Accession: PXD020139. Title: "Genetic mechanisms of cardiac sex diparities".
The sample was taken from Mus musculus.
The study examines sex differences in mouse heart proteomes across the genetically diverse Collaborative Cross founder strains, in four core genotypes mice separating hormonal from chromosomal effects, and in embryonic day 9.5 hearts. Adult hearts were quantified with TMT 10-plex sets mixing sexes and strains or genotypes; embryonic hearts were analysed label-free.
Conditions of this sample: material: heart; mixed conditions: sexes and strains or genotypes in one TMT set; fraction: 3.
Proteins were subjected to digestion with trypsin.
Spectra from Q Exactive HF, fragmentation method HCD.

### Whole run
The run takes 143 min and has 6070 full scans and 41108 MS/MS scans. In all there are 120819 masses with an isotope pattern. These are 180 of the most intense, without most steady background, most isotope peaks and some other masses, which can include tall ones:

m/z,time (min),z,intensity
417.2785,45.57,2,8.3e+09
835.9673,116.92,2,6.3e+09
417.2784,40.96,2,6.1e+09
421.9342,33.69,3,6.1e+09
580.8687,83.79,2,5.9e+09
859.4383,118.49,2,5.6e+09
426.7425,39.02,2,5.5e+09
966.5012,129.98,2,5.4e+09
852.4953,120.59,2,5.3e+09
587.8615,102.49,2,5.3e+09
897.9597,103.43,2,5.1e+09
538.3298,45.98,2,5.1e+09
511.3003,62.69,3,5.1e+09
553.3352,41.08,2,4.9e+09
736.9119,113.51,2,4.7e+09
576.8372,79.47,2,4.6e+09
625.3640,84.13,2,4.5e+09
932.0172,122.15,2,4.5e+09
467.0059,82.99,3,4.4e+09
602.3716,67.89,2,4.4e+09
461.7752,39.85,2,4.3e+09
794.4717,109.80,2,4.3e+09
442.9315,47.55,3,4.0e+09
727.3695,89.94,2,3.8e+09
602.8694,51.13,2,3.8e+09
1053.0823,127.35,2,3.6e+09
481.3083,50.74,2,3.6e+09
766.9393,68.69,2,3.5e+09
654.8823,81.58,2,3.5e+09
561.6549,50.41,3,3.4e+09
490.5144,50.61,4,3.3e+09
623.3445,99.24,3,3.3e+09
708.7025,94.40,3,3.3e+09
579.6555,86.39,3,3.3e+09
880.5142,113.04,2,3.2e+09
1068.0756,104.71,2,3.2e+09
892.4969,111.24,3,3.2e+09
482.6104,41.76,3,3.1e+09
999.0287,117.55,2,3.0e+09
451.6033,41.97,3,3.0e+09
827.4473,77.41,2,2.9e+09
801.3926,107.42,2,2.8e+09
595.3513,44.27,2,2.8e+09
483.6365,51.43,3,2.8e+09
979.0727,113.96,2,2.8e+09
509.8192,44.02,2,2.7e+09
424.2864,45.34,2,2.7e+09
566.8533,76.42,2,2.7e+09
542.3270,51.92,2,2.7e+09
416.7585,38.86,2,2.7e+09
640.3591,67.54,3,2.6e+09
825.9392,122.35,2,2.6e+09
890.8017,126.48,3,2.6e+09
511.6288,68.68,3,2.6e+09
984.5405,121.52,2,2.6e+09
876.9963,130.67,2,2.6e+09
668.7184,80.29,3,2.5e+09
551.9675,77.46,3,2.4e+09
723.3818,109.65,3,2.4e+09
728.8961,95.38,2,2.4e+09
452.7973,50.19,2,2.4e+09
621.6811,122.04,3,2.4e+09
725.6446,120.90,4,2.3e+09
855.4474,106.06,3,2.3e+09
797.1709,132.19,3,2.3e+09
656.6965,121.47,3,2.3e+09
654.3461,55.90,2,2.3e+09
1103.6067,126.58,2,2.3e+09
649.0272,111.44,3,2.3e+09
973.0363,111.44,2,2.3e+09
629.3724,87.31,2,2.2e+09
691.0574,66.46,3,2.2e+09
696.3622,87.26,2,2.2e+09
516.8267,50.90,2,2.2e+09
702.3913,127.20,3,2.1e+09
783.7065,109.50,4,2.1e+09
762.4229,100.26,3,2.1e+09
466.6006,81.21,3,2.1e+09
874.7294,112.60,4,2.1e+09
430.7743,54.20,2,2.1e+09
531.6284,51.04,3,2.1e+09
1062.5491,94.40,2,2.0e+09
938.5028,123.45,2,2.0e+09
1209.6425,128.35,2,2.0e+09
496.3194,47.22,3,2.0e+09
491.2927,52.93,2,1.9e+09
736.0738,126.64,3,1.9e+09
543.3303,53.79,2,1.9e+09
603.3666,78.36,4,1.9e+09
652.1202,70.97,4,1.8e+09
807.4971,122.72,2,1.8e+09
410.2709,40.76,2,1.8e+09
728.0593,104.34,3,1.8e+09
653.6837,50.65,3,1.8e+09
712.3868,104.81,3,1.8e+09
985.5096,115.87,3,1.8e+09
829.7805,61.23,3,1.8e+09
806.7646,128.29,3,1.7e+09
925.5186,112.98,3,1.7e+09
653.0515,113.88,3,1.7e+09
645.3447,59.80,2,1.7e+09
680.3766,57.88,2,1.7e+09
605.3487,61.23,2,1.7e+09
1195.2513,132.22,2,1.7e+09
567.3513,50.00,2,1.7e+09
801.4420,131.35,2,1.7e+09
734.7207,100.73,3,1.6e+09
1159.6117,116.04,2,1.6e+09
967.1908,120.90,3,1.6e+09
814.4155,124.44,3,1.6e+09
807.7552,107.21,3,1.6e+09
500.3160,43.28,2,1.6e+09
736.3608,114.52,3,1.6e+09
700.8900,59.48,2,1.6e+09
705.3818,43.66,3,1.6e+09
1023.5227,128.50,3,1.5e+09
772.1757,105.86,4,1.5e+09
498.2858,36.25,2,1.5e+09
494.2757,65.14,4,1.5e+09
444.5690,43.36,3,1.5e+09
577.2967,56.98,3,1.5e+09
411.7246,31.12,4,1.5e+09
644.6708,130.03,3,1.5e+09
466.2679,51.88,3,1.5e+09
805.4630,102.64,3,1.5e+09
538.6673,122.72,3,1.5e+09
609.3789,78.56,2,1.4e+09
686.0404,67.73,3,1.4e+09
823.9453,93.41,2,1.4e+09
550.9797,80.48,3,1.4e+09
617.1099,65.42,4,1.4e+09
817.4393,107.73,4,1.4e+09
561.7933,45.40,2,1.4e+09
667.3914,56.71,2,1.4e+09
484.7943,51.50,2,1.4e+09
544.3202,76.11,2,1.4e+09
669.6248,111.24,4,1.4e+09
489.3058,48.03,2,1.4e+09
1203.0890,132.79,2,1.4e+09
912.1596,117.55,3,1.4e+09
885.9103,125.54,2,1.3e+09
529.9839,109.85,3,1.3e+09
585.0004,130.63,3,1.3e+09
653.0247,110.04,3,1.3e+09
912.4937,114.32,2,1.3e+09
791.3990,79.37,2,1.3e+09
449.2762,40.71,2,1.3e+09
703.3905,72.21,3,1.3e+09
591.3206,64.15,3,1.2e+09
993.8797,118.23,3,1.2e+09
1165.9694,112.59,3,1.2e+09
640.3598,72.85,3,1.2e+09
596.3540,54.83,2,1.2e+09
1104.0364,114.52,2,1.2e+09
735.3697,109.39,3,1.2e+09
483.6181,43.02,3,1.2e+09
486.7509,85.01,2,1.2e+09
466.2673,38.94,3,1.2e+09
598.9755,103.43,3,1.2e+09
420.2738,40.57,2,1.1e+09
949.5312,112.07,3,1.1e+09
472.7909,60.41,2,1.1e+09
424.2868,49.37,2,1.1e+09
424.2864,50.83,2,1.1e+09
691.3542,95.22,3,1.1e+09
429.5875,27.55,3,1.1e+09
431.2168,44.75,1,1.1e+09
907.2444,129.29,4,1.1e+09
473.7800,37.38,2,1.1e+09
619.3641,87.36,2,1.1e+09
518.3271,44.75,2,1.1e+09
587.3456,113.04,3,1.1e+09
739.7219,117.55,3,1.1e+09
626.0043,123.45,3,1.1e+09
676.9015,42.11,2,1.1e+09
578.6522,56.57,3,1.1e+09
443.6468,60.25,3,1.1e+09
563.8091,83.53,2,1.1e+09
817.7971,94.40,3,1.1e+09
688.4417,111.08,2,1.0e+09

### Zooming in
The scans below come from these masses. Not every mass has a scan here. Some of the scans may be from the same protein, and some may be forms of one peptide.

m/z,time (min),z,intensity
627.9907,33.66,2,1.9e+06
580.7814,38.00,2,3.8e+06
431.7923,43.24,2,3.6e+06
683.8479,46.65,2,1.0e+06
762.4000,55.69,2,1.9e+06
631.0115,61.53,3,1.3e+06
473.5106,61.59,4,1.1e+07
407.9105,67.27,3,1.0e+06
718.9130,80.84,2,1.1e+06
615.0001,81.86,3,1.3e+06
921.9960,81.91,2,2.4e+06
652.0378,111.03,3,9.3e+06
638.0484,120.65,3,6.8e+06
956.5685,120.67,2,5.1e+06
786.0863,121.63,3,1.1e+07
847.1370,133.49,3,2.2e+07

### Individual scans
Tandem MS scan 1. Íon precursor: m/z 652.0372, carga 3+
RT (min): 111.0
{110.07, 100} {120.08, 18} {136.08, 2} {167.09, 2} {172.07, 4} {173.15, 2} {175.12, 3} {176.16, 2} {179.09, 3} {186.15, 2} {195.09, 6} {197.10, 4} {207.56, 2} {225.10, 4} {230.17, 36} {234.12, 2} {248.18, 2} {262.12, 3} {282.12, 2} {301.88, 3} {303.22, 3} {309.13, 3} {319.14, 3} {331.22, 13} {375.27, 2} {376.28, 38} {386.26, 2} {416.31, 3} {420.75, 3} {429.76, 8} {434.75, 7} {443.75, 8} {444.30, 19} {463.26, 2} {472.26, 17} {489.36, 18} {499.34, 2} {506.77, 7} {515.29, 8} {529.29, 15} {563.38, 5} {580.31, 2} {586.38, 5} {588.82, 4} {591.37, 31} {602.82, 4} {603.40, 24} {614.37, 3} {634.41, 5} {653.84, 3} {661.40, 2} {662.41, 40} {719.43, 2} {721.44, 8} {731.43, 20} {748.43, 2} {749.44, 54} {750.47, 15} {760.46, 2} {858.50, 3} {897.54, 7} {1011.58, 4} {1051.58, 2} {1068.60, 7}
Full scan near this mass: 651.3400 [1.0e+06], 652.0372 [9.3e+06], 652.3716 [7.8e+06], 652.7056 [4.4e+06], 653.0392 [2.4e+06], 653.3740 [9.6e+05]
Best match: [+229.1629]-TIFASHGNFFNIK[+229.1629]
P(correct): 99%
Protein: Fat storage-inducing transmembrane protein 1 (Fitm1, Q91V79)
Interpreted peaks:
{110.07, 100} [H immonium] {120.08, 18} [F immonium] {136.08, 2} [?] {167.09, 2} [internal HG-CO] {172.07, 4} [internal GN] {173.15, 2} [?] {175.12, 3} [?] {176.16, 2} [?] {179.09, 3} [?] {186.15, 2} [?] {195.09, 6} [internal HG] {197.10, 4} [internal SH-CO] {207.56, 2} [?] {225.10, 4} [internal SH] {230.17, 36} [whole tag] {234.12, 2} [internal NF-CO] {248.18, 2} [?] {262.12, 3} [internal NF] {282.12, 2} [internal SHG] {301.88, 3} [?] {303.22, 3} [a(1)+] {309.13, 3} [internal HGN] {319.14, 3} [internal GNF] {331.22, 13} [b(1)+] {375.27, 2} [?] {376.28, 38} [y(1)+] {386.26, 2} [?] {416.31, 3} [a(2)+] {420.75, 3} [?] {429.76, 8} [?] {434.75, 7} [b(6)-H2O++] {443.75, 8} [b(6)++] {444.30, 19} [b(2)+] {463.26, 2} [b(7)-H2O++] {472.26, 17} [b(7)++] {489.36, 18} [y(2)+] {499.34, 2} [?] {506.77, 7} [?] {515.29, 8} [?] {529.29, 15} [b(8)++] {563.38, 5} [a(3)+] {580.31, 2} [?] {586.38, 5} [y(3)-NH3+] {588.82, 4} [?] {591.37, 31} [b(3)+] {602.82, 4} [b(9)++] {603.40, 24} [y(3)+] {614.37, 3} [?] {634.41, 5} [a(4)+] {653.84, 3} [?] {661.40, 2} [?] {662.41, 40} [b(4)+] {719.43, 2} [?] {721.44, 8} [a(5)+] {731.43, 20} [b(5)-H2O+] {748.43, 2} [?] {749.44, 54} [b(5)+] {750.47, 15} [y(4)+] {760.46, 2} [?] {858.50, 3} [?] {897.54, 7} [y(5)+] {1011.58, 4} [y(6)+] {1051.58, 2} [y(7)-NH3+] {1068.60, 7} [y(7)+]

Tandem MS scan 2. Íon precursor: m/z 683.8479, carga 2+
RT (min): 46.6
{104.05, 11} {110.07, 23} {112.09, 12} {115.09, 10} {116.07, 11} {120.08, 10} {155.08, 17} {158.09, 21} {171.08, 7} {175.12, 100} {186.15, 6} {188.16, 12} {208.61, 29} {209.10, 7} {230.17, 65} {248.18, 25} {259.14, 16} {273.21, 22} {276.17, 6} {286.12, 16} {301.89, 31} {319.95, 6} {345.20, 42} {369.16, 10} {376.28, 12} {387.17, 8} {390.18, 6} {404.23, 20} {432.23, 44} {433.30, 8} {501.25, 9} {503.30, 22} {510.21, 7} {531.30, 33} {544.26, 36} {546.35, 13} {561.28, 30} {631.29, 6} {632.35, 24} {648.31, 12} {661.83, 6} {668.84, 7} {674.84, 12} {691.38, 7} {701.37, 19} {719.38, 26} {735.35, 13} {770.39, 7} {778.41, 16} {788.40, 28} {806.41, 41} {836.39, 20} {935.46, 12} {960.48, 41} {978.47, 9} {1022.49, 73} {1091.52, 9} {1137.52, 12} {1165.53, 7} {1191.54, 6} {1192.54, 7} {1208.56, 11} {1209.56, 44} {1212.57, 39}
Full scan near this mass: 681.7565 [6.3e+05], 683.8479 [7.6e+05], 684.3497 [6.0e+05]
Best match: [+229.1629]-DSVTSSPGMTR
P(correct): 99%
Protein: DnaJ homolog subfamily C member 1 (Dnajc1, Q61712)
Interpreted peaks:
{104.05, 11} [M immonium] {110.07, 23} [?] {112.09, 12} [R-NH3 immonium] {115.09, 10} [?] {116.07, 11} [?] {120.08, 10} [?] {155.08, 17} [internal PG] {158.09, 21} [y(1)-NH3+] {171.08, 7} [?] {175.12, 100} [y(1)+] {186.15, 6} [?] {188.16, 12} [?] {208.61, 29} [?] {209.10, 7} [?] {230.17, 65} [whole tag] {248.18, 25} [?] {259.14, 16} [y(2)-NH3+] {273.21, 22} [?] {276.17, 6} [y(2)+] {286.12, 16} [internal PGM] {301.89, 31} [?] {319.95, 6} [?] {345.20, 42} [b(1)+] {369.16, 10} [?] {376.28, 12} [?] {387.17, 8} [internal PGMT] {390.18, 6} [y(3)-NH3+] {404.23, 20} [a(2)+] {432.23, 44} [b(2)+] {433.30, 8} [?] {501.25, 9} [?] {503.30, 22} [a(3)+] {510.21, 7} [?] {531.30, 33} [b(3)+] {544.26, 36} [y(5)-NH3+] {546.35, 13} [?] {561.28, 30} [y(5)+] {631.29, 6} [y(6)-NH3+] {632.35, 24} [b(4)+] {648.31, 12} [y(6)+] {661.83, 6} [?] {668.84, 7} [?] {674.84, 12} [precursor-H2O++] {691.38, 7} [a(5)+] {701.37, 19} [b(5)-H2O+] {719.38, 26} [b(5)+] {735.35, 13} [y(7)+] {770.39, 7} [?] {778.41, 16} [a(6)+] {788.40, 28} [b(6)-H2O+] {806.41, 41} [b(6)+] {836.39, 20} [y(8)+] {935.46, 12} [y(9)+] {960.48, 41} [b(8)+] {978.47, 9} [?] {1022.49, 73} [y(10)+] {1091.52, 9} [b(9)+] {1137.52, 12} [?] {1165.53, 7} [?] {1191.54, 6} [?] {1192.54, 7} [?] {1208.56, 11} [?] {1209.56, 44} [?] {1212.57, 39} [?]

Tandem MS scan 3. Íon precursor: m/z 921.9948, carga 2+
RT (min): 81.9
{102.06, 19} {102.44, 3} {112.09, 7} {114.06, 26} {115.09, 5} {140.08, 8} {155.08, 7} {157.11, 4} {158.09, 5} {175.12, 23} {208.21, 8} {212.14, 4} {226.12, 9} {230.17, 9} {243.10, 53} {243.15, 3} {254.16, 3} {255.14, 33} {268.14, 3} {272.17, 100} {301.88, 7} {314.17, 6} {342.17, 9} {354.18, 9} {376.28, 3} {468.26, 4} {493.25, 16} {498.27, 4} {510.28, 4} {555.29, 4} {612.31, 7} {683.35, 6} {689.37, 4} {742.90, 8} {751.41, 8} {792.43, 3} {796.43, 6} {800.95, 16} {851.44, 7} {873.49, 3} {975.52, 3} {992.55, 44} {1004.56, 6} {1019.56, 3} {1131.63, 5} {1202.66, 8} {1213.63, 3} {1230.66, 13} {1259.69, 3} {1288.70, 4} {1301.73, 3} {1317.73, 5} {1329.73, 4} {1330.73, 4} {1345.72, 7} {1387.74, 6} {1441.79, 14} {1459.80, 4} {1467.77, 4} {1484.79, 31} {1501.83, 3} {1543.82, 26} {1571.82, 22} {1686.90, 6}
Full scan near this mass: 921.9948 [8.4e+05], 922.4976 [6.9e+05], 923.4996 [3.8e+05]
Best match: [+42.0106]-AEVPGAQRPVLAGGPEPR
P(correct): 99%
Protein: Transmembrane protein 88 (Tmem88, Q9D0N8)
Interpreted peaks:
{102.06, 19} [E immonium] {102.44, 3} [?] {112.09, 7} [R-NH3 immonium] {114.06, 26} [b(1)+] {115.09, 5} [?] {140.08, 8} [?] {155.08, 7} [internal PG] {157.11, 4} [y(1)-H2O+] {158.09, 5} [y(1)-NH3+] {175.12, 23} [y(1)+] {208.21, 8} [?] {212.14, 4} [?] {226.12, 9} [internal PGA] {230.17, 9} [?] {243.10, 53} [b(2)+] {243.15, 3} [?] {254.16, 3} [y(2)-H2O+] {255.14, 33} [y(2)-NH3+] {268.14, 3} [?] {272.17, 100} [y(2)+] {301.88, 7} [?] {314.17, 6} [a(3)+] {342.17, 9} [b(3)+] {354.18, 9} [internal PGAQ] {376.28, 3} [?] {468.26, 4} [?] {493.25, 16} [?] {498.27, 4} [y(4)+] {510.28, 4} [internal PGAQR] {555.29, 4} [y(5)+] {612.31, 7} [y(6)+] {683.35, 6} [y(7)+] {689.37, 4} [?] {742.90, 8} [y(15)-NH3++] {751.41, 8} [y(15)++] {792.43, 3} [y(16)-NH3++] {796.43, 6} [y(8)+] {800.95, 16} [y(16)++] {851.44, 7} [b(8)+] {873.49, 3} [?] {975.52, 3} [y(10)-NH3+] {992.55, 44} [y(10)+] {1004.56, 6} [?] {1019.56, 3} [?] {1131.63, 5} [y(11)-NH3+] {1202.66, 8} [?] {1213.63, 3} [?] {1230.66, 13} [?] {1259.69, 3} [y(12)-NH3+] {1288.70, 4} [b(13)+] {1301.73, 3} [?] {1317.73, 5} [a(14)+] {1329.73, 4} [?] {1330.73, 4} [y(13)-NH3+] {1345.72, 7} [b(14)+] {1387.74, 6} [y(14)-NH3+] {1441.79, 14} [?] {1459.80, 4} [?] {1467.77, 4} [?] {1484.79, 31} [y(15)-NH3+] {1501.83, 3} [y(15)+] {1543.82, 26} [a(16)+] {1571.82, 22} [b(16)+] {1686.90, 6} [?]

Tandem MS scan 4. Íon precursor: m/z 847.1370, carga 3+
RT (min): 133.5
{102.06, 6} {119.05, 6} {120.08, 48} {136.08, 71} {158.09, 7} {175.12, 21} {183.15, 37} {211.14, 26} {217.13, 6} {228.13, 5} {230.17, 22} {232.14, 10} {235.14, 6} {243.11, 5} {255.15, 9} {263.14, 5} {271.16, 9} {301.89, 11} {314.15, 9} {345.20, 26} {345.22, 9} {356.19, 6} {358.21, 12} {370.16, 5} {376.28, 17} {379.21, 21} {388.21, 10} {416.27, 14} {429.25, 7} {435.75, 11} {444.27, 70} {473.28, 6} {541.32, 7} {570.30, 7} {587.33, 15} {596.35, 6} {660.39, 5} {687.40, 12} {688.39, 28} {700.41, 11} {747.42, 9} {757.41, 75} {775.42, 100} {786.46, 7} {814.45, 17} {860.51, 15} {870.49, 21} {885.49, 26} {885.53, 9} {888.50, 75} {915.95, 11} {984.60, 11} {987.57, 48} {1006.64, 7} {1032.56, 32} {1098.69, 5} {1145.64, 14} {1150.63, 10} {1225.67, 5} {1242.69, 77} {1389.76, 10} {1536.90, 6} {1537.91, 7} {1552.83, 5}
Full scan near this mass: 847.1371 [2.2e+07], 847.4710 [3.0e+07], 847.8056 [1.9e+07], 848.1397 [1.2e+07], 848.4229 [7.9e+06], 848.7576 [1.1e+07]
Best match: [+229.1629]-DVPFSIVYFPLFANLNQLGR
P(correct): 99%
Protein: Mitochondrial glutamate carrier 1 (Slc25a22, Q9D6M3)
Interpreted peaks:
{102.06, 6} [?] {119.05, 6} [?] {120.08, 48} [F immonium] {136.08, 71} [Y immonium] {158.09, 7} [y(1)-NH3+] {175.12, 21} [y(1)+] {183.15, 37} [internal PL-CO] {211.14, 26} [internal PL] {217.13, 6} [?] {228.13, 5} [internal NL] {230.17, 22} [whole tag] {232.14, 10} [y(2)+] {235.14, 6} [internal VY-CO] {243.11, 5} [internal NQ] {255.15, 9} [?] {263.14, 5} [internal VY] {271.16, 9} [?] {301.89, 11} [?] {314.15, 9} [?] {345.20, 26} [b(1)+] {345.22, 9} [y(3)+] {356.19, 6} [internal LNQ] {358.21, 12} [internal FPL] {370.16, 5} [?] {376.28, 17} [?] {379.21, 21} [?] {388.21, 10} [?] {416.27, 14} [a(2)+] {429.25, 7} [internal PLFA] {435.75, 11} [?] {444.27, 70} [b(2)+] {473.28, 6} [y(4)+] {541.32, 7} [b(3)+] {570.30, 7} [y(5)-NH3+] {587.33, 15} [y(5)+] {596.35, 6} [?] {660.39, 5} [a(4)+] {687.40, 12} [?] {688.39, 28} [b(4)+] {700.41, 11} [y(6)+] {747.42, 9} [a(5)+] {757.41, 75} [b(5)-H2O+] {775.42, 100} [b(5)+] {786.46, 7} [?] {814.45, 17} [y(7)+] {860.51, 15} [a(6)+] {870.49, 21} [b(6)-H2O+] {885.49, 26} [y(8)+] {885.53, 9} [?] {888.50, 75} [b(6)+] {915.95, 11} [?] {984.60, 11} [?] {987.57, 48} [b(7)+] {1006.64, 7} [?] {1032.56, 32} [y(9)+] {1098.69, 5} [?] {1145.64, 14} [y(10)+] {1150.63, 10} [b(8)+] {1225.67, 5} [y(11)-NH3+] {1242.69, 77} [y(11)+] {1389.76, 10} [y(12)+] {1536.90, 6} [?] {1537.91, 7} [?] {1552.83, 5} [y(13)+]

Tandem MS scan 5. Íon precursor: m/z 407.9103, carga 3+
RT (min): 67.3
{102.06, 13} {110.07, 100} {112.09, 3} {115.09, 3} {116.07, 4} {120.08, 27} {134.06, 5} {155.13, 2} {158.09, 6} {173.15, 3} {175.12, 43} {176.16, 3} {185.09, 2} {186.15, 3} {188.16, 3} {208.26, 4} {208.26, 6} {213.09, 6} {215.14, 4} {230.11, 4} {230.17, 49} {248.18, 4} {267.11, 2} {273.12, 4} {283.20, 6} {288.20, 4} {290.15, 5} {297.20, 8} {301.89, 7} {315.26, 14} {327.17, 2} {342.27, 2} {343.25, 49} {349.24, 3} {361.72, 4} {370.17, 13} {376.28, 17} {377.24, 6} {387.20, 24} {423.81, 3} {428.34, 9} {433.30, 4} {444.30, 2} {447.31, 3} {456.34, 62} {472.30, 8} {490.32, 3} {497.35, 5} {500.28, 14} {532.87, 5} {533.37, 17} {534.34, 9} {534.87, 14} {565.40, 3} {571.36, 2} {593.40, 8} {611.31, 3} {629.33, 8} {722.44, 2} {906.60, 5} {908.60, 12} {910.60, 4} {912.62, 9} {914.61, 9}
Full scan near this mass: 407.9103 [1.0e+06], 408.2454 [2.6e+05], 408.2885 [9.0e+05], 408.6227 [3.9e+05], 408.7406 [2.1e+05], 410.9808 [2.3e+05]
Best match: [+229.1629]-LLHELPDR
P(correct): 99%
Protein: Fat storage-inducing transmembrane protein 1 (Fitm1, Q91V79)
Interpreted peaks:
{102.06, 13} [E immonium] {110.07, 100} [H immonium] {112.09, 3} [R-NH3 immonium] {115.09, 3} [?] {116.07, 4} [?] {120.08, 27} [?] {134.06, 5} [?] {155.13, 2} [?] {158.09, 6} [y(1)-NH3+] {173.15, 3} [?] {175.12, 43} [y(1)+] {176.16, 3} [?] {185.09, 2} [internal PD-CO] {186.15, 3} [?] {188.16, 3} [?] {208.26, 4} [?] {208.26, 6} [?] {213.09, 6} [internal PD] {215.14, 4} [?] {230.11, 4} [?] {230.17, 49} [whole tag] {248.18, 4} [?] {267.11, 2} [internal HE] {273.12, 4} [y(2)-NH3+] {283.20, 6} [?] {288.20, 4} [?] {290.15, 5} [y(2)+] {297.20, 8} [b(3)++] {301.89, 7} [?] {315.26, 14} [a(1)+] {327.17, 2} [?] {342.27, 2} [?] {343.25, 49} [b(1)+] {349.24, 3} [?] {361.72, 4} [b(4)++] {370.17, 13} [y(3)-NH3+] {376.28, 17} [?] {377.24, 6} [?] {387.20, 24} [y(3)+] {423.81, 3} [?] {428.34, 9} [a(2)+] {433.30, 4} [?] {444.30, 2} [?] {447.31, 3} [?] {456.34, 62} [b(2)+] {472.30, 8} [?] {490.32, 3} [?] {497.35, 5} [?] {500.28, 14} [y(4)+] {532.87, 5} [?] {533.37, 17} [?] {534.34, 9} [?] {534.87, 14} [?] {565.40, 3} [a(3)+] {571.36, 2} [?] {593.40, 8} [b(3)+] {611.31, 3} [y(5)-H2O+] {629.33, 8} [y(5)+] {722.44, 2} [b(4)+] {906.60, 5} [?] {908.60, 12} [?] {910.60, 4} [?] {912.62, 9} [?] {914.61, 9} [?]

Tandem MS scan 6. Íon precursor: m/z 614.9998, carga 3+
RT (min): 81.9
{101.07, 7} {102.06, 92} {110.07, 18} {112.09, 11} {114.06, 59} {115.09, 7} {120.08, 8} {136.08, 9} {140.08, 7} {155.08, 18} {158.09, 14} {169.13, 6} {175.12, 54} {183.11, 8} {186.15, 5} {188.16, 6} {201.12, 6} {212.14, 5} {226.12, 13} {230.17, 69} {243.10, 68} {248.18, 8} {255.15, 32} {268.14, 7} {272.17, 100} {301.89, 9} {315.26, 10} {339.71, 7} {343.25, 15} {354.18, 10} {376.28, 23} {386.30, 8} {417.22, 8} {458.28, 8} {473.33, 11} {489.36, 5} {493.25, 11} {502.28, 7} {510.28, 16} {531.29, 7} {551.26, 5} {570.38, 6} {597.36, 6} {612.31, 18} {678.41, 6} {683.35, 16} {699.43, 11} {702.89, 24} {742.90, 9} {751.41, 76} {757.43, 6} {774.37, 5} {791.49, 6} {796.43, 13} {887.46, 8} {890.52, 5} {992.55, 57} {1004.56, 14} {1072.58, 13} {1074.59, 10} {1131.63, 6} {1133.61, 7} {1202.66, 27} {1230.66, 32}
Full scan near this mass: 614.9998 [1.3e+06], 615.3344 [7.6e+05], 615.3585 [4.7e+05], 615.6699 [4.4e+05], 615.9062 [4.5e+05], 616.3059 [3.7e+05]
Same neutral mass as scan 3, in a different charge state and at about the same time. Shared peaks include scan 3's b(2)+, y(1)+, y(2)+, y(6)+, y(7)+, y(8)+, y(10)+ and y(15)++.
Best match: [+42.0106]-AEVPGAQRPVLAGGPEPR
P(correct): 99%
Protein: Transmembrane protein 88 (Tmem88, Q9D0N8)
Interpreted peaks:
{101.07, 7} [Q immonium] {102.06, 92} [E immonium] {110.07, 18} [?] {112.09, 11} [R-NH3 immonium] {114.06, 59} [b(1)+] {115.09, 7} [?] {120.08, 8} [?] {136.08, 9} [?] {140.08, 7} [?] {155.08, 18} [internal PG] {158.09, 14} [y(1)-NH3+] {169.13, 6} [?] {175.12, 54} [y(1)+] {183.11, 8} [?] {186.15, 5} [?] {188.16, 6} [?] {201.12, 6} [?] {212.14, 5} [?] {226.12, 13} [internal PGA] {230.17, 69} [?] {243.10, 68} [b(2)+] {248.18, 8} [?] {255.15, 32} [y(2)-NH3+] {268.14, 7} [?] {272.17, 100} [y(2)+] {301.89, 9} [?] {315.26, 10} [?] {339.71, 7} [?] {343.25, 15} [?] {354.18, 10} [internal PGAQ] {376.28, 23} [?] {386.30, 8} [?] {417.22, 8} [b(8)-H2O++] {458.28, 8} [?] {473.33, 11} [?] {489.36, 5} [?] {493.25, 11} [?] {502.28, 7} [?] {510.28, 16} [internal PGAQR] {531.29, 7} [?] {551.26, 5} [?] {570.38, 6} [?] {597.36, 6} [?] {612.31, 18} [y(6)+] {678.41, 6} [?] {683.35, 16} [y(7)+] {699.43, 11} [?] {702.89, 24} [y(14)++] {742.90, 9} [y(15)-NH3++] {751.41, 76} [y(15)++] {757.43, 6} [?] {774.37, 5} [?] {791.49, 6} [?] {796.43, 13} [y(8)+] {887.46, 8} [?] {890.52, 5} [?] {992.55, 57} [y(10)+] {1004.56, 14} [?] {1072.58, 13} [?] {1074.59, 10} [?] {1131.63, 6} [y(11)-NH3+] {1133.61, 7} [?] {1202.66, 27} [?] {1230.66, 32} [?]

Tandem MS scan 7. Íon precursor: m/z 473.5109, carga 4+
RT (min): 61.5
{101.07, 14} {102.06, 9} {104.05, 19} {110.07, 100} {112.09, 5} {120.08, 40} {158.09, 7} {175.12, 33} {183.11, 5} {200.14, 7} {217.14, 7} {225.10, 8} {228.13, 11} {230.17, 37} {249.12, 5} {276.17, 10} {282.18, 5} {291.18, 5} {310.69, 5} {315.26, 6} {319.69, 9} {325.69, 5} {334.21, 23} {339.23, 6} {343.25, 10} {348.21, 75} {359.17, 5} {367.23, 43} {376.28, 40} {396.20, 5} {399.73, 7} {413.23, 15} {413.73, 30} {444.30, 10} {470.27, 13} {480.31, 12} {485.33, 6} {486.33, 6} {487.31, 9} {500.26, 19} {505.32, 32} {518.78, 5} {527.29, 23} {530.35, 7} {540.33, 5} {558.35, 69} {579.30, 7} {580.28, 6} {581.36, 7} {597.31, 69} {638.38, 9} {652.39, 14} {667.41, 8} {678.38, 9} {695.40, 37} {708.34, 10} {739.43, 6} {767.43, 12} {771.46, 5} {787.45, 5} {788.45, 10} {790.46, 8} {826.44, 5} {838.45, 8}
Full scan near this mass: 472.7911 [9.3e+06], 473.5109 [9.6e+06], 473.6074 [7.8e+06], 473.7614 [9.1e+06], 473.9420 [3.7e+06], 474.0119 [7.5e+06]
Best match: [+229.1629]-LTNHMINLQPSHTR
P(correct): 99%
Protein: NADH-ubiquinone oxidoreductase chain 4 (Mtnd4, P03911)
Interpreted peaks:
{101.07, 14} [Q immonium] {102.06, 9} [?] {104.05, 19} [M immonium] {110.07, 100} [H immonium] {112.09, 5} [R-NH3 immonium] {120.08, 40} [?] {158.09, 7} [y(1)-NH3+] {175.12, 33} [y(1)+] {183.11, 5} [?] {200.14, 7} [internal IN-CO] {217.14, 7} [?] {225.10, 8} [internal SH] {228.13, 11} [internal IN] {230.17, 37} [whole tag] {249.12, 5} [?] {276.17, 10} [y(2)+] {282.18, 5} [?] {291.18, 5} [?] {310.69, 5} [?] {315.26, 6} [a(1)+] {319.69, 9} [?] {325.69, 5} [?] {334.21, 23} [?] {339.23, 6} [?] {343.25, 10} [b(1)+] {348.21, 75} [b(4)++] {359.17, 5} [internal MIN] {367.23, 43} [?] {376.28, 40} [?] {396.20, 5} [y(3)-NH3+] {399.73, 7} [?] {413.23, 15} [y(3)+] {413.73, 30} [b(5)++] {444.30, 10} [b(2)+] {470.27, 13} [b(6)++] {480.31, 12} [?] {485.33, 6} [?] {486.33, 6} [?] {487.31, 9} [?] {500.26, 19} [y(4)+] {505.32, 32} [?] {518.78, 5} [b(7)-NH3++] {527.29, 23} [b(7)++] {530.35, 7} [a(3)+] {540.33, 5} [b(3)-H2O+] {558.35, 69} [b(3)+] {579.30, 7} [y(5)-H2O+] {580.28, 6} [y(5)-NH3+] {581.36, 7} [?] {597.31, 69} [y(5)+] {638.38, 9} [?] {652.39, 14} [?] {667.41, 8} [a(4)+] {678.38, 9} [b(4)-NH3+] {695.40, 37} [b(4)+] {708.34, 10} [y(6)-NH3+] {739.43, 6} [?] {767.43, 12} [?] {771.46, 5} [?] {787.45, 5} [?] {788.45, 10} [?] {790.46, 8} [?] {826.44, 5} [b(5)+] {838.45, 8} [y(7)+]
Likely interfering peptide: [+229.1629]-HLTGEFEK[+229.1629] (3+), giving y(1)+ 376.28, b(2)+ 480.31, y(2)+ 505.32, b(3)+ 581.36, b(4)+ 638.38, y(3)+ 652.39, b(5)+ 767.43

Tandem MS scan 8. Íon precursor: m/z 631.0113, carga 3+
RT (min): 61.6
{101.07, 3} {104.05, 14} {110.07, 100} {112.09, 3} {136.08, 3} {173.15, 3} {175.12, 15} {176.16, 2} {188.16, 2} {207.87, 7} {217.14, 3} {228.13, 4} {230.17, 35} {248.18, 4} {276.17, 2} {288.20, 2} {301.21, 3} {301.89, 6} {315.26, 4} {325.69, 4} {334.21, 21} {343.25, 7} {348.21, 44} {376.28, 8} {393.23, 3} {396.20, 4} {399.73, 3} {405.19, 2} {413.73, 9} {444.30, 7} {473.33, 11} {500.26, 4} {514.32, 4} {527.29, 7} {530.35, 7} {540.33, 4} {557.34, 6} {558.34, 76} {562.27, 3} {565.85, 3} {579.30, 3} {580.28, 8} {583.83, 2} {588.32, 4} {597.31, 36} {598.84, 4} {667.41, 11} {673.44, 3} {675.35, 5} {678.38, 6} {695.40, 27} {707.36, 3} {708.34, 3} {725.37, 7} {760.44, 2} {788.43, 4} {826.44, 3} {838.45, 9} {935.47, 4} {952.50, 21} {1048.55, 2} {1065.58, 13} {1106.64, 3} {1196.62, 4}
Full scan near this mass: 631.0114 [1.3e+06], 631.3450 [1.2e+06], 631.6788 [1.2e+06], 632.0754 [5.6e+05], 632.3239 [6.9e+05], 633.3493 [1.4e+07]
Same neutral mass as scan 7, at another charge and at about the same time. Recurring here: that scan's b(5)+, b(5)++, b(7)++, y(1)+, y(2)+, y(4)+, y(5)+ and y(7)+.
Best match: [+229.1629]-LTNHMINLQPSHTR
P(correct): 99%
Protein: NADH-ubiquinone oxidoreductase chain 4 (Mtnd4, P03911)
Interpreted peaks:
{101.07, 3} [Q immonium] {104.05, 14} [M immonium] {110.07, 100} [H immonium] {112.09, 3} [R-NH3 immonium] {136.08, 3} [?] {173.15, 3} [?] {175.12, 15} [y(1)+] {176.16, 2} [?] {188.16, 2} [?] {207.87, 7} [?] {217.14, 3} [?] {228.13, 4} [internal IN] {230.17, 35} [whole tag] {248.18, 4} [?] {276.17, 2} [y(2)+] {288.20, 2} [?] {301.21, 3} [?] {301.89, 6} [?] {315.26, 4} [a(1)+] {325.69, 4} [?] {334.21, 21} [?] {343.25, 7} [b(1)+] {348.21, 44} [b(4)++] {376.28, 8} [?] {393.23, 3} [?] {396.20, 4} [y(3)-NH3+] {399.73, 3} [?] {405.19, 2} [?] {413.73, 9} [b(5)++] {444.30, 7} [b(2)+] {473.33, 11} [?] {500.26, 4} [y(4)+] {514.32, 4} [?] {527.29, 7} [b(7)++] {530.35, 7} [a(3)+] {540.33, 4} [b(3)-H2O+] {557.34, 6} [?] {558.34, 76} [b(3)+] {562.27, 3} [?] {565.85, 3} [?] {579.30, 3} [y(5)-H2O+] {580.28, 8} [y(5)-NH3+] {583.83, 2} [b(8)++] {588.32, 4} [?] {597.31, 36} [y(5)+] {598.84, 4} [?] {667.41, 11} [a(4)+] {673.44, 3} [?] {675.35, 5} [?] {678.38, 6} [b(4)-NH3+] {695.40, 27} [b(4)+] {707.36, 3} [y(6)-H2O+] {708.34, 3} [y(6)-NH3+] {725.37, 7} [y(6)+] {760.44, 2} [?] {788.43, 4} [?] {826.44, 3} [b(5)+] {838.45, 9} [y(7)+] {935.47, 4} [y(8)-NH3+] {952.50, 21} [y(8)+] {1048.55, 2} [y(9)-NH3+] {1065.58, 13} [y(9)+] {1106.64, 3} [?] {1196.62, 4} [y(10)+]

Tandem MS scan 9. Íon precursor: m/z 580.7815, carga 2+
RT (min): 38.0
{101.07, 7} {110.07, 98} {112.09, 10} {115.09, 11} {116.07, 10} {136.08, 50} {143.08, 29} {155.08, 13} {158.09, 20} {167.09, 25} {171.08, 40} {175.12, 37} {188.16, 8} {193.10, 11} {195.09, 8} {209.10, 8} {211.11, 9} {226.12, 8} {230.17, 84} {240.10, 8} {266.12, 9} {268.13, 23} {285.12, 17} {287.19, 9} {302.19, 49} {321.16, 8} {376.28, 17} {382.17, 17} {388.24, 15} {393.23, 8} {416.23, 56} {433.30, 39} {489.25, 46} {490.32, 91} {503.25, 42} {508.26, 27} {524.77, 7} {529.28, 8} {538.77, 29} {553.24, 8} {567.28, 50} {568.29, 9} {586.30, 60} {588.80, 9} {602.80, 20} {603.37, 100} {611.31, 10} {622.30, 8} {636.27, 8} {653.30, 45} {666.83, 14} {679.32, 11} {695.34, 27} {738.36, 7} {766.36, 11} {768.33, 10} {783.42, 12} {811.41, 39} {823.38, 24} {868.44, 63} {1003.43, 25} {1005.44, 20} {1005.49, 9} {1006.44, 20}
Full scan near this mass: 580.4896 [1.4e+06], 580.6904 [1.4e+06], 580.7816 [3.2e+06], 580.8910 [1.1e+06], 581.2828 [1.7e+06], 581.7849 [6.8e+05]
Best match: [+229.1629]-YDNGSGYR
P(correct): 99%
Protein: ATP-dependent RNA helicase A (Dhx9, O70133)
Interpreted peaks:
{101.07, 7} [?] {110.07, 98} [?] {112.09, 10} [R-NH3 immonium] {115.09, 11} [?] {116.07, 10} [?] {136.08, 50} [Y immonium] {143.08, 29} [?] {155.08, 13} [?] {158.09, 20} [y(1)-NH3+] {167.09, 25} [?] {171.08, 40} [?] {175.12, 37} [y(1)+] {188.16, 8} [?] {193.10, 11} [?] {195.09, 8} [?] {209.10, 8} [?] {211.11, 9} [?] {226.12, 8} [?] {230.17, 84} [whole tag] {240.10, 8} [?] {266.12, 9} [?] {268.13, 23} [?] {285.12, 17} [?] {287.19, 9} [?] {302.19, 49} [?] {321.16, 8} [y(2)-NH3+] {376.28, 17} [?] {382.17, 17} [?] {388.24, 15} [?] {393.23, 8} [b(1)+] {416.23, 56} [?] {433.30, 39} [?] {489.25, 46} [?] {490.32, 91} [?] {503.25, 42} [?] {508.26, 27} [b(2)+] {524.77, 7} [?] {529.28, 8} [?] {538.77, 29} [?] {553.24, 8} [?] {567.28, 50} [?] {568.29, 9} [?] {586.30, 60} [?] {588.80, 9} [?] {602.80, 20} [?] {603.37, 100} [?] {611.31, 10} [?] {622.30, 8} [b(3)+] {636.27, 8} [y(6)-NH3+] {653.30, 45} [y(6)+] {666.83, 14} [?] {679.32, 11} [b(4)+] {695.34, 27} [?] {738.36, 7} [a(5)+] {766.36, 11} [b(5)+] {768.33, 10} [y(7)+] {783.42, 12} [?] {811.41, 39} [?] {823.38, 24} [b(6)+] {868.44, 63} [?] {1003.43, 25} [?] {1005.44, 20} [?] {1005.49, 9} [?] {1006.44, 20} [?]

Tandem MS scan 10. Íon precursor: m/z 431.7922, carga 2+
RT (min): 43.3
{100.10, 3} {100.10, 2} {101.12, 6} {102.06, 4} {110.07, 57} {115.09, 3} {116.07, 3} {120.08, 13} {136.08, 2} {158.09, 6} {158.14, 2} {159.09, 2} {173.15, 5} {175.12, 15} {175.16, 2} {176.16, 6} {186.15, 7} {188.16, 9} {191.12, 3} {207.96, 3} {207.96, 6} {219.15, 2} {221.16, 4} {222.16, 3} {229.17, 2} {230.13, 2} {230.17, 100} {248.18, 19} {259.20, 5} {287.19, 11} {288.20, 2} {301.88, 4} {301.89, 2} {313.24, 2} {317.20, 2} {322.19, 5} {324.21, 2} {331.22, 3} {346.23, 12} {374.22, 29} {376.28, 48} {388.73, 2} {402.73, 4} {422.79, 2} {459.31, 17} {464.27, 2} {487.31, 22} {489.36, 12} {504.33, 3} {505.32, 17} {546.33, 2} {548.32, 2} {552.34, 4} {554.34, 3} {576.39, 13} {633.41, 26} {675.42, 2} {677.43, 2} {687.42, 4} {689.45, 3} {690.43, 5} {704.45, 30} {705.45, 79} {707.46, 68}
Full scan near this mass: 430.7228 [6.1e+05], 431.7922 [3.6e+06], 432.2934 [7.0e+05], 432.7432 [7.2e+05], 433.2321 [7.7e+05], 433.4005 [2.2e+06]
Best match: no confident match

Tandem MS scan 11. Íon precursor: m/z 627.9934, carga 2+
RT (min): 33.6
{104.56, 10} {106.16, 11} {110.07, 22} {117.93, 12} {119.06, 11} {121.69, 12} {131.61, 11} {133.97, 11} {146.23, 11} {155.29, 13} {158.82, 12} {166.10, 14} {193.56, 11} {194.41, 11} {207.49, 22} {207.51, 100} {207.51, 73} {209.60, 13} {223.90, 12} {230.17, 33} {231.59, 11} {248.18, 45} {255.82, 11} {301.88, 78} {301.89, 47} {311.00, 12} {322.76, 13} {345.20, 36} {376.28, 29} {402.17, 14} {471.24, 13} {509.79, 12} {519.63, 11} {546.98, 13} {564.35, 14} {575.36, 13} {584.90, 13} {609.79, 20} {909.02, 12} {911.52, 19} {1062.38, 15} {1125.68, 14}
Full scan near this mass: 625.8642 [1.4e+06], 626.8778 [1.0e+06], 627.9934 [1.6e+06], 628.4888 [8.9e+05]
Best match: unassigned

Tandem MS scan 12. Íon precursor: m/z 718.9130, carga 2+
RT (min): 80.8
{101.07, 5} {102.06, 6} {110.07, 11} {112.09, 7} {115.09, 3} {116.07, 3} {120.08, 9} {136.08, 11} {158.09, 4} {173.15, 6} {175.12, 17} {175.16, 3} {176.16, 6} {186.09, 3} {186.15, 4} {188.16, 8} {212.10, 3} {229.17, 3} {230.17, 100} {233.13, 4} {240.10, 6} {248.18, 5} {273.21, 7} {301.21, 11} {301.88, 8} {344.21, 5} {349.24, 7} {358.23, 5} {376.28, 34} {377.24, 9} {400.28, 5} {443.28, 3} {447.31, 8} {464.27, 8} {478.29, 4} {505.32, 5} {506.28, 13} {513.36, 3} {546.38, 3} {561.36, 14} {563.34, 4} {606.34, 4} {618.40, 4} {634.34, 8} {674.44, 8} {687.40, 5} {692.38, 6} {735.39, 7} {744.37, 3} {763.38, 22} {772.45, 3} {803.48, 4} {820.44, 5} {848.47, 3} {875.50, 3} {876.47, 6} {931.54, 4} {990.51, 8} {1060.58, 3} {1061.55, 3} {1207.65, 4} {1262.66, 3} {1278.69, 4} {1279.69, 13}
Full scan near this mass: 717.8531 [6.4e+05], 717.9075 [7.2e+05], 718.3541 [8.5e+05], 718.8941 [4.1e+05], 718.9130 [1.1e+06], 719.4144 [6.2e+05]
Best match: [+229.1629]-FEQEINAK[+229.1629]
P(correct): 99%
Protein: Serine/threonine-protein kinase 10 (Stk10, O55098)
Interpreted peaks:
{101.07, 5} [Q immonium] {102.06, 6} [E immonium] {110.07, 11} [?] {112.09, 7} [?] {115.09, 3} [?] {116.07, 3} [?] {120.08, 9} [F immonium] {136.08, 11} [?] {158.09, 4} [?] {173.15, 6} [?] {175.12, 17} [?] {175.16, 3} [?] {176.16, 6} [?] {186.09, 3} [?] {186.15, 4} [?] {188.16, 8} [?] {212.10, 3} [?] {229.17, 3} [?] {230.17, 100} [whole tag] {233.13, 4} [?] {240.10, 6} [?] {248.18, 5} [?] {273.21, 7} [?] {301.21, 11} [?] {301.88, 8} [?] {344.21, 5} [?] {349.24, 7} [a(1)+] {358.23, 5} [?] {376.28, 34} [y(1)+] {377.24, 9} [b(1)+] {400.28, 5} [?] {443.28, 3} [?] {447.31, 8} [y(2)+] {464.27, 8} [?] {478.29, 4} [a(2)+] {505.32, 5} [?] {506.28, 13} [b(2)+] {513.36, 3} [?] {546.38, 3} [?] {561.36, 14} [y(3)+] {563.34, 4} [?] {606.34, 4} [a(3)+] {618.40, 4} [?] {634.34, 8} [b(3)+] {674.44, 8} [y(4)+] {687.40, 5} [?] {692.38, 6} [?] {735.39, 7} [a(4)+] {744.37, 3} [?] {763.38, 22} [b(4)+] {772.45, 3} [?] {803.48, 4} [y(5)+] {820.44, 5} [?] {848.47, 3} [a(5)+] {875.50, 3} [?] {876.47, 6} [b(5)+] {931.54, 4} [y(6)+] {990.51, 8} [b(6)+] {1060.58, 3} [y(7)+] {1061.55, 3} [b(7)+] {1207.65, 4} [?] {1262.66, 3} [?] {1278.69, 4} [?] {1279.69, 13} [?]

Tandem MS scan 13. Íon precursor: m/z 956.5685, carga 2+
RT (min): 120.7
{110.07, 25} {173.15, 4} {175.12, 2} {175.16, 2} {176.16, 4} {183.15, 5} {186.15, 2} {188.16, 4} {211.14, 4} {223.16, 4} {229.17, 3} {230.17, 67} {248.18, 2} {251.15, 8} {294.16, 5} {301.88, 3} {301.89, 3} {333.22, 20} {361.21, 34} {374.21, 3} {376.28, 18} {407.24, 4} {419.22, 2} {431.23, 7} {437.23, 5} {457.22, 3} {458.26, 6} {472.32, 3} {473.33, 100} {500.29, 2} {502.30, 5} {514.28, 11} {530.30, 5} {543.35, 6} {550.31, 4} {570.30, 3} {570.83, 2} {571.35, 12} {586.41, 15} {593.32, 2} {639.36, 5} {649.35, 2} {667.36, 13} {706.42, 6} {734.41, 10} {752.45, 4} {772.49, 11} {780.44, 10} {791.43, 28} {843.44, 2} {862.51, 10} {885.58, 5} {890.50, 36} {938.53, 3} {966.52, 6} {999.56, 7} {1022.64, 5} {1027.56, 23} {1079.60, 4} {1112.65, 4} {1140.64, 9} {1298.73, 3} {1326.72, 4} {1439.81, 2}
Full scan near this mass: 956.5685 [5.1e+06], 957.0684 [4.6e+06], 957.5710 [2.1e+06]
Best match: [+229.1629]-MPLYGVHLWLPK[+229.1629]
P(correct): 99%
Protein: NADH-ubiquinone oxidoreductase chain 4 (Mtnd4, P03911)
Interpreted peaks:
{110.07, 25} [H immonium] {173.15, 4} [?] {175.12, 2} [?] {175.16, 2} [?] {176.16, 4} [?] {183.15, 5} [internal PL-CO] {186.15, 2} [?] {188.16, 4} [?] {211.14, 4} [internal PL] {223.16, 4} [internal HL-CO] {229.17, 3} [?] {230.17, 67} [whole tag] {248.18, 2} [?] {251.15, 8} [internal HL] {294.16, 5} [internal GVH] {301.88, 3} [?] {301.89, 3} [?] {333.22, 20} [a(1)+] {361.21, 34} [b(1)+] {374.21, 3} [internal PLY] {376.28, 18} [y(1)+] {407.24, 4} [internal GVHL] {419.22, 2} [?] {431.23, 7} [internal PLYG] {437.23, 5} [internal HLW] {457.22, 3} [internal YGVH] {458.26, 6} [b(2)+] {472.32, 3} [?] {473.33, 100} [y(2)+] {500.29, 2} [?] {502.30, 5} [?] {514.28, 11} [b(7)++] {530.30, 5} [internal PLYGV] {543.35, 6} [a(3)+] {550.31, 4} [internal HLWL] {570.30, 3} [?] {570.83, 2} [b(8)++] {571.35, 12} [b(3)+] {586.41, 15} [y(3)+] {593.32, 2} [?] {639.36, 5} [?] {649.35, 2} [?] {667.36, 13} [internal PLYGVH] {706.42, 6} [a(4)+] {734.41, 10} [b(4)+] {752.45, 4} [?] {772.49, 11} [y(4)+] {780.44, 10} [?] {791.43, 28} [b(5)+] {843.44, 2} [?] {862.51, 10} [a(6)+] {885.58, 5} [y(5)+] {890.50, 36} [b(6)+] {938.53, 3} [?] {966.52, 6} [?] {999.56, 7} [a(7)+] {1022.64, 5} [y(6)+] {1027.56, 23} [b(7)+] {1079.60, 4} [?] {1112.65, 4} [a(8)+] {1140.64, 9} [b(8)+] {1298.73, 3} [a(9)+] {1326.72, 4} [b(9)+] {1439.81, 2} [b(10)+]

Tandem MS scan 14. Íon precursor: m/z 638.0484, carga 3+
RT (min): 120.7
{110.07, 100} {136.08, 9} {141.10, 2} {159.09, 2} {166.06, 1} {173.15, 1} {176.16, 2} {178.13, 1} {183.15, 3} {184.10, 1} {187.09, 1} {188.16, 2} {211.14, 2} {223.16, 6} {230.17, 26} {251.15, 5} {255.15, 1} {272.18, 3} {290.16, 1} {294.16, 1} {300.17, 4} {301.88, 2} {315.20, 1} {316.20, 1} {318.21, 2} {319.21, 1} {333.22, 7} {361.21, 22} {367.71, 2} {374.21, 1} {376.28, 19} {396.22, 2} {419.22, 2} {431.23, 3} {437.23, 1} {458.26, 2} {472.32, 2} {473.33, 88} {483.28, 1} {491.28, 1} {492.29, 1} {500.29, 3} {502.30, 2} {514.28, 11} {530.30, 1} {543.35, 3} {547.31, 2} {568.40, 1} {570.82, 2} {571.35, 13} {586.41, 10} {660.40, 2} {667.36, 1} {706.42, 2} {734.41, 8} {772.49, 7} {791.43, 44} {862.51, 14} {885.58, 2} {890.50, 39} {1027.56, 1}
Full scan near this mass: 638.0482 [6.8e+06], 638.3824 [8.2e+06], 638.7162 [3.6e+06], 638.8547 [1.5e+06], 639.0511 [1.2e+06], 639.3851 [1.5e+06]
Same neutral mass as scan 13, in a different charge state and at about the same time. Recurring here: scan 13's b(7)+, b(7)++, b(8)++, y(1)+, y(2)+, y(3)+, y(4)+ and y(5)+.
Best match: [+229.1629]-MPLYGVHLWLPK[+229.1629]
P(correct): 99%
Protein: NADH-ubiquinone oxidoreductase chain 4 (Mtnd4, P03911)
Interpreted peaks:
{110.07, 100} [H immonium] {136.08, 9} [Y immonium] {141.10, 2} [?] {159.09, 2} [W immonium] {166.06, 1} [?] {173.15, 1} [?] {176.16, 2} [?] {178.13, 1} [?] {183.15, 3} [internal PL-CO] {184.10, 1} [?] {187.09, 1} [?] {188.16, 2} [?] {211.14, 2} [internal PL] {223.16, 6} [internal HL-CO] {230.17, 26} [whole tag] {251.15, 5} [internal HL] {255.15, 1} [?] {272.18, 3} [internal LW-CO] {290.16, 1} [?] {294.16, 1} [internal GVH] {300.17, 4} [internal LW] {301.88, 2} [?] {315.20, 1} [?] {316.20, 1} [?] {318.21, 2} [?] {319.21, 1} [?] {333.22, 7} [a(1)+] {361.21, 22} [b(1)+] {367.71, 2} [?] {374.21, 1} [internal PLY] {376.28, 19} [y(1)+] {396.22, 2} [?] {419.22, 2} [?] {431.23, 3} [internal PLYG] {437.23, 1} [internal HLW] {458.26, 2} [b(2)+] {472.32, 2} [?] {473.33, 88} [y(2)+] {483.28, 1} [?] {491.28, 1} [?] {492.29, 1} [?] {500.29, 3} [?] {502.30, 2} [?] {514.28, 11} [b(7)++] {530.30, 1} [internal PLYGV] {543.35, 3} [a(3)+] {547.31, 2} [?] {568.40, 1} [y(3)-H2O+] {570.82, 2} [b(8)++] {571.35, 13} [b(3)+] {586.41, 10} [y(3)+] {660.40, 2} [?] {667.36, 1} [internal PLYGVH] {706.42, 2} [a(4)+] {734.41, 8} [b(4)+] {772.49, 7} [y(4)+] {791.43, 44} [b(5)+] {862.51, 14} [a(6)+] {885.58, 2} [y(5)+] {890.50, 39} [b(6)+] {1027.56, 1} [b(7)+]

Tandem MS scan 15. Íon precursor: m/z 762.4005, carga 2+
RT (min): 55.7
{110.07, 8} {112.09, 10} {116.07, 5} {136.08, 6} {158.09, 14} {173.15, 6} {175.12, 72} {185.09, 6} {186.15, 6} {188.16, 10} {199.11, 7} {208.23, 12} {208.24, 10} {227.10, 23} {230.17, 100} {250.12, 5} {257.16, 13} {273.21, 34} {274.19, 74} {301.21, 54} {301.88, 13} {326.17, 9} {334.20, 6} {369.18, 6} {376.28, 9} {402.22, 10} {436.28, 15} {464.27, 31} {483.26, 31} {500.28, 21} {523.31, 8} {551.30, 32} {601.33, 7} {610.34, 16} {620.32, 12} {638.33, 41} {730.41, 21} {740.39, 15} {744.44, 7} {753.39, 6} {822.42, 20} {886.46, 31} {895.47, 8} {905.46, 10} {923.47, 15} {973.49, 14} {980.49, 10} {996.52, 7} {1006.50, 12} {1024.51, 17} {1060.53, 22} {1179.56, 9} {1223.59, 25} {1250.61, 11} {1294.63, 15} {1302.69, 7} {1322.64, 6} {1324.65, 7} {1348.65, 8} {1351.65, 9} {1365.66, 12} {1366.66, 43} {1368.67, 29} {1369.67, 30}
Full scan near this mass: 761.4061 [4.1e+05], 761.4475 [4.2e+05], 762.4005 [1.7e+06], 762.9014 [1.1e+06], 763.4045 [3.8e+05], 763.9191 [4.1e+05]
Best match: [+229.1629]-AYSSPSTTPEVR
P(correct): 99%
Protein: Protein Smaug homolog 1 (Samd4a, Q8CBY1)
Interpreted peaks:
{110.07, 8} [?] {112.09, 10} [R-NH3 immonium] {116.07, 5} [?] {136.08, 6} [Y immonium] {158.09, 14} [y(1)-NH3+] {173.15, 6} [?] {175.12, 72} [y(1)+] {185.09, 6} [internal SP] {186.15, 6} [?] {188.16, 10} [?] {199.11, 7} [internal TP] {208.23, 12} [?] {208.24, 10} [?] {227.10, 23} [internal PE] {230.17, 100} [whole tag] {250.12, 5} [?] {257.16, 13} [y(2)-NH3+] {273.21, 34} [a(1)+] {274.19, 74} [y(2)+] {301.21, 54} [b(1)+] {301.88, 13} [?] {326.17, 9} [internal PEV] {334.20, 6} [?] {369.18, 6} [?] {376.28, 9} [?] {402.22, 10} [?] {436.28, 15} [a(2)+] {464.27, 31} [b(2)+] {483.26, 31} [y(4)-NH3+] {500.28, 21} [y(4)+] {523.31, 8} [a(3)+] {551.30, 32} [b(3)+] {601.33, 7} [y(5)+] {610.34, 16} [a(4)+] {620.32, 12} [b(4)-H2O+] {638.33, 41} [b(4)+] {730.41, 21} [?] {740.39, 15} [?] {744.44, 7} [?] {753.39, 6} [precursor-H2O++] {822.42, 20} [b(6)+] {886.46, 31} [y(8)+] {895.47, 8} [a(7)+] {905.46, 10} [b(7)-H2O+] {923.47, 15} [b(7)+] {973.49, 14} [y(9)+] {980.49, 10} [?] {996.52, 7} [a(8)+] {1006.50, 12} [b(8)-H2O+] {1024.51, 17} [b(8)+] {1060.53, 22} [y(10)+] {1179.56, 9} [?] {1223.59, 25} [y(11)+] {1250.61, 11} [b(10)+] {1294.63, 15} [?] {1302.69, 7} [?] {1322.64, 6} [?] {1324.65, 7} [?] {1348.65, 8} [?] {1351.65, 9} [?] {1365.66, 12} [?] {1366.66, 43} [?] {1368.67, 29} [?] {1369.67, 30} [?]

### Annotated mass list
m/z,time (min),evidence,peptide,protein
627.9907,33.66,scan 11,no label,-
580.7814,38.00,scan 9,[+229.1629]-YDNGSGYR,Dhx9
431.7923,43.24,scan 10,no label,-
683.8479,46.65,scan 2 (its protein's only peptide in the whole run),[+229.1629]-DSVTSSPGMTR,Dnajc1 (rests on one peptide)
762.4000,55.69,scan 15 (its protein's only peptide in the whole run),[+229.1629]-AYSSPSTTPEVR,Samd4a (rests on one peptide)
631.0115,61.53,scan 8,[+229.1629]-LTNHMINLQPSHTR,Mtnd4
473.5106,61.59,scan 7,[+229.1629]-LTNHMINLQPSHTR,Mtnd4
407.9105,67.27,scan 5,[+229.1629]-LLHELPDR,Fitm1
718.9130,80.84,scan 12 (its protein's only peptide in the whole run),[+229.1629]-FEQEINAK[+229.1629],Stk10 (rests on one peptide)
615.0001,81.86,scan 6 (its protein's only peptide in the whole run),[+42.0106]-AEVPGAQRPVLAGGPEPR,Tmem88 (rests on one peptide)
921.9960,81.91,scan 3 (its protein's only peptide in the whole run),[+42.0106]-AEVPGAQRPVLAGGPEPR,Tmem88 (rests on one peptide)
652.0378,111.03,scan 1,[+229.1629]-TIFASHGNFFNIK[+229.1629],Fitm1
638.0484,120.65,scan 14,[+229.1629]-MPLYGVHLWLPK[+229.1629],Mtnd4
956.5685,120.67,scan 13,[+229.1629]-MPLYGVHLWLPK[+229.1629],Mtnd4
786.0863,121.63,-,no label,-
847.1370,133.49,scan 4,[+229.1629]-DVPFSIVYFPLFANLNQLGR,Slc25a22

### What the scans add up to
- Scans 1 and 5: 2 peptides of Fat storage-inducing transmembrane protein 1 (Fitm1, Q91V79). These scans cover residues 78-90 and 161-168 of its 292 residues.
- Scans 7, 8, 13 and 14: 2 peptides of NADH-ubiquinone oxidoreductase chain 4 (Mtnd4, P03911). These scans cover residues 207-218 and 419-432 of its 459 residues.